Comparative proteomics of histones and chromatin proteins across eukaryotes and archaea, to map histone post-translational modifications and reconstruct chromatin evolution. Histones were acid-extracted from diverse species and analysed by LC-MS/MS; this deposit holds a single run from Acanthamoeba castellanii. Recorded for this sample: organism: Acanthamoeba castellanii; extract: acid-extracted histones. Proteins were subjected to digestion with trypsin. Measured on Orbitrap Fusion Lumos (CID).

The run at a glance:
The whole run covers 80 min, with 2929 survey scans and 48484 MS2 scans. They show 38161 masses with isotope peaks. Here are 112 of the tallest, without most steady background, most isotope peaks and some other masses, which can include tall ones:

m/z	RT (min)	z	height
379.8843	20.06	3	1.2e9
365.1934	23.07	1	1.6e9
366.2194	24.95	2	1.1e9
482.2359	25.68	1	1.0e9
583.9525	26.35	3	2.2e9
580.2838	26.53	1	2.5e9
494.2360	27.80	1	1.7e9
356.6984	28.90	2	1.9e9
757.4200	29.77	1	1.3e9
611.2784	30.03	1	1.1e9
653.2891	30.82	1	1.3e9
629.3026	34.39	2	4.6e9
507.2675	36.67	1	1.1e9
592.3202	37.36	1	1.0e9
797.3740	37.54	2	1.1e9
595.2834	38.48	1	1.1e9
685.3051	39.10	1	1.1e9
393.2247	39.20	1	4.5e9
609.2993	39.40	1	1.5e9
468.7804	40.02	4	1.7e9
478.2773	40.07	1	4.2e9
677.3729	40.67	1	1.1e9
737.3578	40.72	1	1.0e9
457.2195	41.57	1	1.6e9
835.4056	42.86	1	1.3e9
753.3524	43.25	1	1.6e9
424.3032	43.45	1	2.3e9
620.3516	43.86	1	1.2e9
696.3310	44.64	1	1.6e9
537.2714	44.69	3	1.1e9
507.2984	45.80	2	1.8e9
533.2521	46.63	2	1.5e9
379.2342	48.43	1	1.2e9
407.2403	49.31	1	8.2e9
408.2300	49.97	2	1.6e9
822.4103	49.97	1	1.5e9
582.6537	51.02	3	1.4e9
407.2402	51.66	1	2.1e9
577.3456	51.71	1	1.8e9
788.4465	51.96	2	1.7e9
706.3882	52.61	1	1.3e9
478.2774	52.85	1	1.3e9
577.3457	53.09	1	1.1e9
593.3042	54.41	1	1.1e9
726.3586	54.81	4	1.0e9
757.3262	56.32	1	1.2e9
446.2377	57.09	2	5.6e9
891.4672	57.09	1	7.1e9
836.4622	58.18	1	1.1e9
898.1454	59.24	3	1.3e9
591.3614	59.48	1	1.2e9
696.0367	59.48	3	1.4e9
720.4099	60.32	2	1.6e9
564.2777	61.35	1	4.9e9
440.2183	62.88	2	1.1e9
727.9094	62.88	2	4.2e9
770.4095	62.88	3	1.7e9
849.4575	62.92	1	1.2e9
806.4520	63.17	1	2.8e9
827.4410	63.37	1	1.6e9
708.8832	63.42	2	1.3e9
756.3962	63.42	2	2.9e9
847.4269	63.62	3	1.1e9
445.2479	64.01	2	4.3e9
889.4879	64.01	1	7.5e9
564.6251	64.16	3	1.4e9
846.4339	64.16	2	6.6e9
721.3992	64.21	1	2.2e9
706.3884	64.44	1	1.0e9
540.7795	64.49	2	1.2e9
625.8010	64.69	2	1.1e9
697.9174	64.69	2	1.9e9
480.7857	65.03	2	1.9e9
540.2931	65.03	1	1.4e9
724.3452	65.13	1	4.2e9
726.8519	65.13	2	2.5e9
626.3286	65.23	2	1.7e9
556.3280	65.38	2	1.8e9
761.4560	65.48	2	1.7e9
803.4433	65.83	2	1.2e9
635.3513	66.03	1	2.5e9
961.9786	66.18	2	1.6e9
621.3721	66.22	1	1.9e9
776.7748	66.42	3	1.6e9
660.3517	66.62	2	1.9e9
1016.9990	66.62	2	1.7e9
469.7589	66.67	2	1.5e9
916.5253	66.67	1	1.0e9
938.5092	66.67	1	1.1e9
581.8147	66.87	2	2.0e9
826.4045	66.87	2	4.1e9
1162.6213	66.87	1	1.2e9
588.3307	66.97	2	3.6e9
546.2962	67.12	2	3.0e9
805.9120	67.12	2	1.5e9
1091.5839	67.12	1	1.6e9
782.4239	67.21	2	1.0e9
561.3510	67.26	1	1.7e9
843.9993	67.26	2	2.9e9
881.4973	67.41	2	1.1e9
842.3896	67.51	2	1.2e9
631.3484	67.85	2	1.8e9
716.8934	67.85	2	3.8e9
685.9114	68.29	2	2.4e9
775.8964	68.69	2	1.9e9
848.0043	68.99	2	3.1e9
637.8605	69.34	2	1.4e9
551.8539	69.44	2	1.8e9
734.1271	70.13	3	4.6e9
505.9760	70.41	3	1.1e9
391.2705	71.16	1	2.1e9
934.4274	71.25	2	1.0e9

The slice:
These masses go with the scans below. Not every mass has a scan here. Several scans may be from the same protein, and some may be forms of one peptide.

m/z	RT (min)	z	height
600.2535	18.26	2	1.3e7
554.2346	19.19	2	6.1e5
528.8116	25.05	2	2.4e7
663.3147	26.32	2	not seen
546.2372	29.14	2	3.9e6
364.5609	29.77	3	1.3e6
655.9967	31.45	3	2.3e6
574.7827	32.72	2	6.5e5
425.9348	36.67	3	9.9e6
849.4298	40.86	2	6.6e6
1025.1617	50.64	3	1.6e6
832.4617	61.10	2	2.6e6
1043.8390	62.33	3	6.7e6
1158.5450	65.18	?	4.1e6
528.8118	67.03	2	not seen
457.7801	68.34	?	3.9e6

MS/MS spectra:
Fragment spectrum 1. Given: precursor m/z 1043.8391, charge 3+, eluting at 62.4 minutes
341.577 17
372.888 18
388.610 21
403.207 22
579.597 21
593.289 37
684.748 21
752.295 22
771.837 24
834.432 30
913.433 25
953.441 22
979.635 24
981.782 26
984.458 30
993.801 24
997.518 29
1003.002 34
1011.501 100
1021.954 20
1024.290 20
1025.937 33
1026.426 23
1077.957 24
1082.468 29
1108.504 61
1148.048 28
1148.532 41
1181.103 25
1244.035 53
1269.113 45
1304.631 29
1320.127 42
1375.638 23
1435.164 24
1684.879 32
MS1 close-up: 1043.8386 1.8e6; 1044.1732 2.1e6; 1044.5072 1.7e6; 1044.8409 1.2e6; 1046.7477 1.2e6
Marked peaks: 593.29 is y5, 834.43 is y7 +QI, 913.43 is y15++, 1011.50 is y17++ +PV, 1108.50 is b12, 1304.63 is b14 +PV, 1148.53 is b22++, 1269.11 is b24++ +QI, 1003.00 is y17-NH3++, 752.30 is b9-H2O, 1375.64 is b26-NH3++
Call: GSGGFGGSYGPK(prop)PVETGK(prop)EYEVQITETSR
How sure: very weak
Alternatives: none in contention

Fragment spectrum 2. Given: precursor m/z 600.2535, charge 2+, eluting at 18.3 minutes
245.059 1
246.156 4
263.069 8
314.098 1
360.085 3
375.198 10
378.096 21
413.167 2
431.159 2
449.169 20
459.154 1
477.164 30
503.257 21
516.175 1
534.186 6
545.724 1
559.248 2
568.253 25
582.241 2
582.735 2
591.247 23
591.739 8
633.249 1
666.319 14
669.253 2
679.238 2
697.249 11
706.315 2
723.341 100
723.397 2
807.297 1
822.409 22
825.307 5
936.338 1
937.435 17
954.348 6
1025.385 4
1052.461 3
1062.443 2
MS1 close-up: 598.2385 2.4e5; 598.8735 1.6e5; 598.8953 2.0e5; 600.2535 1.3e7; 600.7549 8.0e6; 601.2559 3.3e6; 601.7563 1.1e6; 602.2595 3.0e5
Marked peaks: 246.16 is y2 +AR, 375.20 is y3 +E, 503.26 is y4 +Q, 666.32 is y5 +Y, 723.34 is y6 +G, 822.41 is y7 +V, 937.44 is y8 +D, 1052.46 is y9 +D, 263.07 is b2 +M(ox)D, 378.10 is b3 +D, 477.16 is b4 +V, 534.19 is b5 +G, 697.25 is b6 +Y, 825.31 is b7 +Q, 954.35 is b8 +E, 1025.39 is b9 +A, 706.32 is y6-NH3, 245.06 is b2-H2O, 314.10 is b3-CH4SO, 360.09 is b3-H2O, 413.17 is b4-CH4SO, 459.15 is b4-H2O, 516.18 is b5-H2O, 633.25 is b6-CH4SO, 679.24 is b6-H2O, 807.30 is b7-H2O, 936.34 is b8-H2O, 449.17 is a4, 669.25 is a6, 568.25 is parent-CH4SO++, 591.25 is parent-H2O++, 591.74 is parent-NH3++
Call: M(ox)DDVGYQEAR
How sure: very strong
Alternatives: none in contention

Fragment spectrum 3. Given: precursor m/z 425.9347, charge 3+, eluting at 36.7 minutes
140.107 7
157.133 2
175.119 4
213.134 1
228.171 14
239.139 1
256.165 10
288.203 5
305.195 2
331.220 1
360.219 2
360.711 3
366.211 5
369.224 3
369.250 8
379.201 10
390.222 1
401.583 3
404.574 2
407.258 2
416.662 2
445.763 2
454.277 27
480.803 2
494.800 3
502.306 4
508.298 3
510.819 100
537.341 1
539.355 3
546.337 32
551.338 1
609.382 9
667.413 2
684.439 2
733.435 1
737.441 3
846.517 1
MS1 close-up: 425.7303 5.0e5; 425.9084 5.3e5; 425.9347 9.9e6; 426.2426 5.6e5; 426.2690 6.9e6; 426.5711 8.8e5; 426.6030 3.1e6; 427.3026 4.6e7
Marked peaks: 175.12 is y1 +R, 288.20 is y2 +L, 213.13 is y3++ +H, 609.38 is y4 +K(prop), 305.20 is y4++, 737.44 is y5 +Q, 369.22 is y5++, 454.28 is y7++ +GL, 510.82 is y8++ +L, 546.34 is y9++ +A, 256.17 is b2 +(prop)-KA, 369.25 is b3 +L, 539.36 is b5 +GL, 667.41 is b6 +Q, 494.80 is b8++ +K(prop)H, 551.34 is b9++ +L, 360.71 is y5-NH3++, 445.76 is y7-NH3++, 502.31 is y8-NH3++, 239.14 is b2-NH3, 157.13 is a1, 228.17 is a2
Call: (prop)-KALGLQK(prop)HLR
How sure: weak
Alternatives: K(prop)ALGLQK(prop)HLR [very weak]

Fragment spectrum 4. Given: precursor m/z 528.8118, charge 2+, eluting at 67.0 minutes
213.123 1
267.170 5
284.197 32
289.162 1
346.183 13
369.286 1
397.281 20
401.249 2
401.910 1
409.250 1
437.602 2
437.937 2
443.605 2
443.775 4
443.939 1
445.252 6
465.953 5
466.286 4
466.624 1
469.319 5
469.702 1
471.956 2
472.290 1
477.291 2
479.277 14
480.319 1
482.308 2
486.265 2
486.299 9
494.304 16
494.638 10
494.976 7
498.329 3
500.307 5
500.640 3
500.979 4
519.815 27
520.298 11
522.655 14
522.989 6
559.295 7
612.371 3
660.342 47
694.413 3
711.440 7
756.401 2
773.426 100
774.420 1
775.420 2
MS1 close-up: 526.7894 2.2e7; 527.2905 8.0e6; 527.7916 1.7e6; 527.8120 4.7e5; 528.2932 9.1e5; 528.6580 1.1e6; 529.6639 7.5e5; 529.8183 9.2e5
Marked peaks: 289.16 is y2 +NR, 346.18 is y3 +G, 445.25 is y4 +V, 559.30 is y5 +N, 660.34 is y6 +T, 773.43 is y7 +I, 479.28 is y8++ +K(prop), 284.20 is b2 +VK(prop), 397.28 is b3 +I, 498.33 is b4 +T, 612.37 is b5 +N, 711.44 is b6 +V, 756.40 is y7-NH3, 267.17 is b2-NH3, 480.32 is b4-H2O, 694.41 is b6-NH3, 369.29 is a3, 520.30 is parent-NH3++
Call: VK(prop)ITNVGNR
How sure: strong
Alternatives: none in contention

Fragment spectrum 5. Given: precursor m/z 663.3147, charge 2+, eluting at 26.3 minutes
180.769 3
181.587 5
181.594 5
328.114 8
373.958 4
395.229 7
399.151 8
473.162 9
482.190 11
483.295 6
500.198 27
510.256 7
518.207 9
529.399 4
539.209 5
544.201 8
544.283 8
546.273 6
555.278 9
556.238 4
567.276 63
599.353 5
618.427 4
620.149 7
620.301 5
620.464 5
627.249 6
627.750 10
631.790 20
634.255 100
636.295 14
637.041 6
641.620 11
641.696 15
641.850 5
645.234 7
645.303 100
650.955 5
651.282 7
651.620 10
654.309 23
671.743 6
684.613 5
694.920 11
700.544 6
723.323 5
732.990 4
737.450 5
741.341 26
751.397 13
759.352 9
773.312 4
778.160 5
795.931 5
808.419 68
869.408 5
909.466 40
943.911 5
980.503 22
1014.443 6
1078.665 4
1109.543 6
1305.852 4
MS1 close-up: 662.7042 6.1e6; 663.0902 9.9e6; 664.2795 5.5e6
Marked peaks: 395.23 is y3 +TFK, 510.26 is y4 +D, 567.28 is y5 +G, 751.40 is y6 +K(prop), 808.42 is y7 +G, 909.47 is y8 +T, 980.50 is y9 +A, 1109.54 is y10 +E, 555.28 is y10++, 518.21 is b5, 759.35 is b7 +GK(prop), 546.27 is y10-H2O++, 328.11 is b3-H2O, 399.15 is b4-H2O, 500.20 is b5-H2O, 741.34 is b7-H2O, 1014.44 is b10-H2O, 654.31 is parent-H2O++
Call: ESEATGK(prop)GDTFK
How sure: strong
Alternatives: none in contention

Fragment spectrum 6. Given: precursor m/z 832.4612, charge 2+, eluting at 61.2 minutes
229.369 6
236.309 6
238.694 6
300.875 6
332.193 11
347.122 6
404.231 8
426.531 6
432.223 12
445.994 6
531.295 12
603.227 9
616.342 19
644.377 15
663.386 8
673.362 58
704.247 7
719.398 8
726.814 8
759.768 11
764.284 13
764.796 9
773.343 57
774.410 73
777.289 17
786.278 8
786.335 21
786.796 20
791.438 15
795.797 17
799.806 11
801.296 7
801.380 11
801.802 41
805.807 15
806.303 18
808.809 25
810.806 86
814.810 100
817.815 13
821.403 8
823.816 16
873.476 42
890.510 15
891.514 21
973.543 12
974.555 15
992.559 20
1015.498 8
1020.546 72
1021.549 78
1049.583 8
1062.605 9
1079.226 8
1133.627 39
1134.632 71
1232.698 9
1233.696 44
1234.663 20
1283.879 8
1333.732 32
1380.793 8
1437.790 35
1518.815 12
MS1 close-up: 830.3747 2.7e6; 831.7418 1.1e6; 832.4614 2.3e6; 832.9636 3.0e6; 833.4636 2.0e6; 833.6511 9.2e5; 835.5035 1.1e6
Marked peaks: 332.19 is y3 +GQK, 616.34 is y6 +GQV, 673.36 is y7 +G, 774.41 is y8 +T, 873.48 is y9 +V, 1020.55 is y10 +F, 1133.63 is y11 +I, 1232.70 is y12 +V, 432.22 is b4, 531.30 is b5 +V, 644.38 is b6 +I, 791.44 is b7 +F, 890.51 is b8 +V, 973.54 is b9-H2O, 404.23 is a4, 1021.55 is y10 13C
Call: VQGFVIFVTGGQVGQK
How sure: very strong
Alternatives: none in contention

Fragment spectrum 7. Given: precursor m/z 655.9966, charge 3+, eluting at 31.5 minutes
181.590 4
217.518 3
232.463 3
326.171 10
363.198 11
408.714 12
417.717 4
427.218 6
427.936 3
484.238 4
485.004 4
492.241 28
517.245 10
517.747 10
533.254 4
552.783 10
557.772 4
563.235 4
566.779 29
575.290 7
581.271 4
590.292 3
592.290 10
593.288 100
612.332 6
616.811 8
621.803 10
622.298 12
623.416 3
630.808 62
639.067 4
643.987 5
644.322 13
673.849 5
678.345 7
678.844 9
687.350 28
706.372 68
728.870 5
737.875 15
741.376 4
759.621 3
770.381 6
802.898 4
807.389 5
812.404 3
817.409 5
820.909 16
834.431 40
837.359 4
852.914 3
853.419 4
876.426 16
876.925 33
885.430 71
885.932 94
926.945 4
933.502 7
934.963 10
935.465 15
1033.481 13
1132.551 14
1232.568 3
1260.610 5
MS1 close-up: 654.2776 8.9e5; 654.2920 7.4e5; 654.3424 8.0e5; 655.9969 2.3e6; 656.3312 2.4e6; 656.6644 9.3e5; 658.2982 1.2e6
Marked peaks: 363.20 is y3 +TSR, 492.24 is y4 +E, 593.29 is y5 +T, 706.37 is y6 +I, 834.43 is y7 +Q, 417.72 is y7++, 933.50 is y8 +V, 770.38 is y13++, 820.91 is y14++ +T, 885.43 is y15++ +E, 934.96 is y16++ +V, 326.17 is b3 +PVE, 427.22 is b4 +T, 484.24 is b5 +G, 612.33 is b6 +K, 741.38 is b7 +E, 1033.48 is b9 +YE, 517.25 is b9++, 1132.55 is b10 +V, 566.78 is b10++, 1260.61 is b11 +Q, 630.81 is b11++, 687.35 is b12++ +I, 737.88 is b13++ +T, 852.91 is b15++ +ET, 817.41 is y7-NH3, 408.71 is y7-H2O++, 876.43 is y15-H2O++, 876.93 is y15-NH3++, 557.77 is b10-H2O++, 621.80 is b11-H2O++, 622.30 is b11-NH3++, 678.35 is b12-H2O++, 678.84 is b12-NH3++, 728.87 is b13-H2O++, 517.75 is b9++ 13C, 853.42 is b15++ 13C, 885.93 is y15++ 13C, 935.47 is y16++ 13C
Call: PVETGKEYEVQITETSR
How sure: very strong
Alternatives: none in contention

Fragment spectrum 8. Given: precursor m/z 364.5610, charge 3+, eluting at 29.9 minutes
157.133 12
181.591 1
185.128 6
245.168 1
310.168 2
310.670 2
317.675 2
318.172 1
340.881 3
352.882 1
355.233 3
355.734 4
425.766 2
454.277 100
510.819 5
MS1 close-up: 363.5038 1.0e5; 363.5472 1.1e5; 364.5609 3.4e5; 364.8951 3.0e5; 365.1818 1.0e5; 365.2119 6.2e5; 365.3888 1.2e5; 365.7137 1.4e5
Marked peaks: 425.77 is y6++, 454.28 is y7++ +G, 510.82 is y8++ +L, 340.88 is y8+++, 185.13 is b2 +AL, 355.23 is b4 +GL, 157.13 is a2
Call: ALGLQK(prop)HLR
How sure: moderate
Alternatives: none in contention

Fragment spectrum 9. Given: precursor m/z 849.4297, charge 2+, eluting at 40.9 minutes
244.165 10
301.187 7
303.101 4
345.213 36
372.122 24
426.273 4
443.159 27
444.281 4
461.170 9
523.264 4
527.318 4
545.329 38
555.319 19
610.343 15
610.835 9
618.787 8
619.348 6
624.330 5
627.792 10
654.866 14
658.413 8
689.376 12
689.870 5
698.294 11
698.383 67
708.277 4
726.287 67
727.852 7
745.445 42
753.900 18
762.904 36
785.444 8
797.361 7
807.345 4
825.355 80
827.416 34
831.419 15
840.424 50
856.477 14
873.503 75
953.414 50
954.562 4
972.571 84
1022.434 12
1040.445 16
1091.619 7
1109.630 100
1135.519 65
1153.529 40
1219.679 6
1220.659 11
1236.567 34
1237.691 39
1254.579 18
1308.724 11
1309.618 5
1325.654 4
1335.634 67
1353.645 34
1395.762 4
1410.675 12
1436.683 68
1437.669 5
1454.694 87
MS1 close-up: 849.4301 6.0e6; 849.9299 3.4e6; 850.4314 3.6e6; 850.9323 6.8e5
Marked peaks: 244.17 is y2 +PK, 345.21 is y3 +T, 444.28 is y4 +V, 545.33 is y5 +T, 658.41 is y6 +I, 745.45 is y7 +S, 873.50 is y8 +Q, 972.57 is y9 +V, 1109.63 is y10 +H, 555.32 is y10++, 1237.69 is y11 +Q, 619.35 is y11++, 1308.72 is y12 +A, 654.87 is y12++, 1395.76 is y13 +S, 698.38 is y13++, 762.90 is y14++ +E, 303.10 is b2 +(ac)-ME, 461.17 is b4 +SA, 726.29 is b6 +QH, 825.36 is b7 +V, 953.41 is b8 +Q, 1040.45 is b9 +S, 1153.53 is b10 +I, 1254.58 is b11 +T, 627.79 is b11++, 1353.65 is b12 +V, 1454.69 is b13 +T, 727.85 is b13++, 426.27 is y4-H2O, 527.32 is y5-H2O, 856.48 is y8-NH3, 954.56 is y9-H2O, 1091.62 is y10-H2O, 1219.68 is y11-H2O, 1220.66 is y11-NH3, 610.34 is y11-H2O++, 610.84 is y11-NH3++, 689.38 is y13-H2O++, 689.87 is y13-NH3++, 753.90 is y14-H2O++, 372.12 is b3-H2O, 443.16 is b4-H2O, 708.28 is b6-H2O, 807.35 is b7-H2O, 1022.43 is b9-H2O, 1135.52 is b10-H2O, 1236.57 is b11-H2O, 618.79 is b11-H2O++, 1335.63 is b12-H2O, 1436.68 is b13-H2O, 1437.67 is b13-NH3, 698.29 is a6, 797.36 is a7, 1325.65 is a12, 840.42 is parent-H2O++
Call: (ac)-MESAQHVQSITVTPK
How sure: very strong
Alternatives: none in contention

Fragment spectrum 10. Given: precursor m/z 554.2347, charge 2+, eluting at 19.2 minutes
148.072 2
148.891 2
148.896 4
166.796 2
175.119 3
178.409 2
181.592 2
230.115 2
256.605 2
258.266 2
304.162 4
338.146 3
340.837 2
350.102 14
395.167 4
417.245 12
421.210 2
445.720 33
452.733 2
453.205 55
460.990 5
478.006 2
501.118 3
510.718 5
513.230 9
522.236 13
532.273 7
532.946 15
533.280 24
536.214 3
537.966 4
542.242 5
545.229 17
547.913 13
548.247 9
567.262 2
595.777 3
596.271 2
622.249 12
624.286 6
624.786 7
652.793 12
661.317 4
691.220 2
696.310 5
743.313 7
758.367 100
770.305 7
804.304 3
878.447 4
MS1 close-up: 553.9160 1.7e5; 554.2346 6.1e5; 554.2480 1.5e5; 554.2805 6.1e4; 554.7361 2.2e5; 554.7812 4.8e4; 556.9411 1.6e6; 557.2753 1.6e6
Marked peaks: 175.12 is y1 +R, 304.16 is y2 +E, 417.25 is y3 +L, 532.27 is y4 +D, 661.32 is y5 +E, 758.37 is y6 +P, 453.21 is y7++ +M(ox), 510.72 is y8++ +D, 350.10 is b3 +SDM(ox), 691.22 is b6 +PED, 804.30 is b7 +L, 522.24 is parent-CH4SO++, 545.23 is parent-H2O++
Call: SDM(ox)PEDLER
How sure: very strong
Alternatives: none in contention

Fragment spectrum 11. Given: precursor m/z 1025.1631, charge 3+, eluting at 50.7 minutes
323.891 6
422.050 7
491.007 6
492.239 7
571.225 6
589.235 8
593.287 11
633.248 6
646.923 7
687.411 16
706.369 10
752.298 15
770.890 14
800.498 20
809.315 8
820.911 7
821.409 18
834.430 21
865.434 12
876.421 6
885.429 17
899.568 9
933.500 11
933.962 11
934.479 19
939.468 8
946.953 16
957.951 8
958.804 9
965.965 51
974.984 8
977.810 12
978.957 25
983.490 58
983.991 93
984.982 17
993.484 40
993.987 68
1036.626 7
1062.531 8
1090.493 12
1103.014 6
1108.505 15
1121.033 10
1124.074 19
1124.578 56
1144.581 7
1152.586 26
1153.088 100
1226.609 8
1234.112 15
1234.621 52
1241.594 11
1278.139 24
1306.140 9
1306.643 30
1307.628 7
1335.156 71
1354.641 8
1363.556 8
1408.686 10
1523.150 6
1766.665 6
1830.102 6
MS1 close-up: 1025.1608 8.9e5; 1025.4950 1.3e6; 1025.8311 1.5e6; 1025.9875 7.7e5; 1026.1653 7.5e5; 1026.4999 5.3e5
Compared with scan 7, this peptide measures about 1107.50 Da heavier. Shared peaks include scan 7's y4, y5, y6, y7, y8, y14++ and y15++.
Marked peaks: 492.24 is y4, 593.29 is y5 +T, 706.37 is y6 +I, 834.43 is y7 +Q, 933.50 is y8 +V, 1062.53 is y9 +E, 1354.64 is y11 +EY, 820.91 is y14++ +TGK, 885.43 is y15++ +E, 983.49 is y17++ +PV, 1124.07 is y19++ +PK(prop), 1152.59 is y20++ +G, 1234.11 is y21++ +Y, 1306.14 is y23++ +GS, 1108.51 is b12, 876.42 is y15-H2O++, 974.98 is y17-NH3++, 589.24 is b8-H2O, 752.30 is b9-H2O, 809.32 is b10-H2O, 1090.49 is b12-H2O, 983.99 is y17++ 13C
Call: GSGGFGGSYGPK(prop)PVETGKEYEVQITETSR
How sure: strong
Alternatives: none in contention

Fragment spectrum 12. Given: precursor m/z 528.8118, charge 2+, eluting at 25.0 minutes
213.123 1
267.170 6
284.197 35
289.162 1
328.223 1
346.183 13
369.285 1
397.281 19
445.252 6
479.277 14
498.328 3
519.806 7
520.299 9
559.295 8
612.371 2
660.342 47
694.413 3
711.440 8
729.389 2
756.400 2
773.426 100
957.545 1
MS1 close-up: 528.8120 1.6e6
The same precursor as scan 4, but 42 min earlier. The peaks in common include scan 4's b6, y2, y3, y4, y5, y6, y7 and y8++.
Marked peaks: 289.16 is y2 +NR, 346.18 is y3 +G, 445.25 is y4 +V, 559.30 is y5 +N, 660.34 is y6 +T, 773.43 is y7 +I, 957.55 is y8 +K(prop), 479.28 is y8++, 284.20 is b2 +VK(prop), 397.28 is b3 +I, 498.33 is b4 +T, 612.37 is b5 +N, 711.44 is b6 +V, 756.40 is y7-NH3, 267.17 is b2-NH3, 694.41 is b6-NH3, 369.29 is a3, 519.81 is parent-H2O++, 520.30 is parent-NH3++
Call: VK(prop)ITNVGNR
How sure: strong
Alternatives: none in contention

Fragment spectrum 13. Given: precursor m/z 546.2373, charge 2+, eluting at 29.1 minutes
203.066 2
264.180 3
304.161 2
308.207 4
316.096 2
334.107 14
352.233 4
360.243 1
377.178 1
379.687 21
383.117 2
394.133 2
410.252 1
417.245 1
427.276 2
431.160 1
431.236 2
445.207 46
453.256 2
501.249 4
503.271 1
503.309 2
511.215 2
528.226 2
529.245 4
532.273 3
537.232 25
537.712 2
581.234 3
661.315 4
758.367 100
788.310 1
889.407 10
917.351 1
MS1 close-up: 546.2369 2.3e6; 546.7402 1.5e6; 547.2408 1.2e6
Relative to scan 10, the neutral mass is about 15.99 Da lighter. Recurring here: that scan's y2, y3, y4, y5 and y6. Moved by the same mass, divided by the ion's charge: scan 10's b3 to 334.11, b7 to 788.31, y7++ to 445.21.
Marked peaks: 304.16 is y2 +ER, 417.25 is y3 +L, 532.27 is y4 +D, 661.32 is y5 +E, 758.37 is y6 +P, 379.69 is y6++, 889.41 is y7 +M, 445.21 is y7++, 203.07 is b2 +SD, 334.11 is b3 +M, 431.16 is b4 +P, 788.31 is b7 +EDL, 917.35 is b8 +E, 316.10 is b3-H2O, 537.23 is parent-H2O++
Call: SDMPEDLER
How sure: very strong
Alternatives: none in contention

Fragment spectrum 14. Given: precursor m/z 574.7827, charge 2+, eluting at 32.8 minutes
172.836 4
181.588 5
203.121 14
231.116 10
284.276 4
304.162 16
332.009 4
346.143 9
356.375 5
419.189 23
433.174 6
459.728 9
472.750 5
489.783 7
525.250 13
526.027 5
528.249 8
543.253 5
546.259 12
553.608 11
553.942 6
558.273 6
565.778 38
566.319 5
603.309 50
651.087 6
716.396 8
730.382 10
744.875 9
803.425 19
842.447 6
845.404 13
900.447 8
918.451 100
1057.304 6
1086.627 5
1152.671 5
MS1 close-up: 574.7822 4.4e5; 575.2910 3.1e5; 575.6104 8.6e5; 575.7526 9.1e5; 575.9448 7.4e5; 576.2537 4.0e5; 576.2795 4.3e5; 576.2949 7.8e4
Marked peaks: 304.16 is y2 +ER, 419.19 is y3 +D, 603.31 is y4 +K(prop), 716.40 is y5 +I, 803.43 is y6 +S, 918.45 is y7 +D, 459.73 is y7++, 525.25 is y8++ +M, 231.12 is b2 +VM, 346.14 is b3 +D, 433.17 is b4 +S, 546.26 is b5 +I, 730.38 is b6 +K(prop), 845.40 is b7 +D, 900.45 is y7-H2O, 528.25 is b5-H2O, 203.12 is a2, 565.78 is parent-H2O++
Call: VMDSIK(prop)DER
How sure: strong
Alternatives: none in contention

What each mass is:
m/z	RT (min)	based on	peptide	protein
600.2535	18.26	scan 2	M(ox)DDVGYQEAR	ef1a
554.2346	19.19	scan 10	SDM(ox)PEDLER	rps15p
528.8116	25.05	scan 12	VK(prop)ITNVGNR	Deoxyribonuclease/rho motif related TRAM protein (A0A060HK34)
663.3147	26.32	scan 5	ESEATGK(prop)GDTFK	ef1a
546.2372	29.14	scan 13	SDMPEDLER	rps15p
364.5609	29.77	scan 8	ALGLQK(prop)HLR (uncertain)	rps15p, if the peptide is right
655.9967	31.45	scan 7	PVETGKEYEVQITETSR	Deoxyribonuclease/rho motif related TRAM protein (A0A060HK34)
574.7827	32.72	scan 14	VMDSIK(prop)DER	ef1a
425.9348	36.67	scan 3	(prop)-KALGLQK(prop)HLR (site uncertain)	rps15p
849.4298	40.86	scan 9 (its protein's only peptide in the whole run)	(ac)-MESAQHVQSITVTPK	sufA (rests on one peptide)
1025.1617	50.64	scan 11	GSGGFGGSYGPK(prop)PVETGKEYEVQITETSR	Deoxyribonuclease/rho motif related TRAM protein (A0A060HK34)
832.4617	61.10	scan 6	VQGFVIFVTGGQVGQK	Deoxyribonuclease/rho motif related TRAM protein (A0A060HK34)
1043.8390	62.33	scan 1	GSGGFGGSYGPK(prop)PVETGK(prop)EYEVQITETSR (only a guess)	Deoxyribonuclease/rho motif related TRAM protein (A0A060HK34), if the peptide is right
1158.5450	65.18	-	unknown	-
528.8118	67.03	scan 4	VK(prop)ITNVGNR	Deoxyribonuclease/rho motif related TRAM protein (A0A060HK34)
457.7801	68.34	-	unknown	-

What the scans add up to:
- Scans 2, 5 and 14: 3 peptides of Elongation factor 1-alpha (ef1a, A0A060HQ54, Nitrososphaera viennensis). These scans cover residues 46-57, 61-69 and 157-166 of its 437 residues.
- Scans 3, 10 and 13: 2 peptides of Small ribosomal subunit protein uS15 (rps15p, A0A060HM48, Nitrososphaera viennensis). These scans cover residues 82-90 and 94-103 of its 149 residues. Scan 8 may belong here too.
- Scans 4, 6, 7, 11 and 12: 4 peptides of Deoxyribonuclease/rho motif related TRAM protein (NVIE_026250, A0A060HK34, Nitrososphaera viennensis). These scans cover residues 7-35, 43-58 and 61-69 of its 77 residues. Scan 1 may belong here too.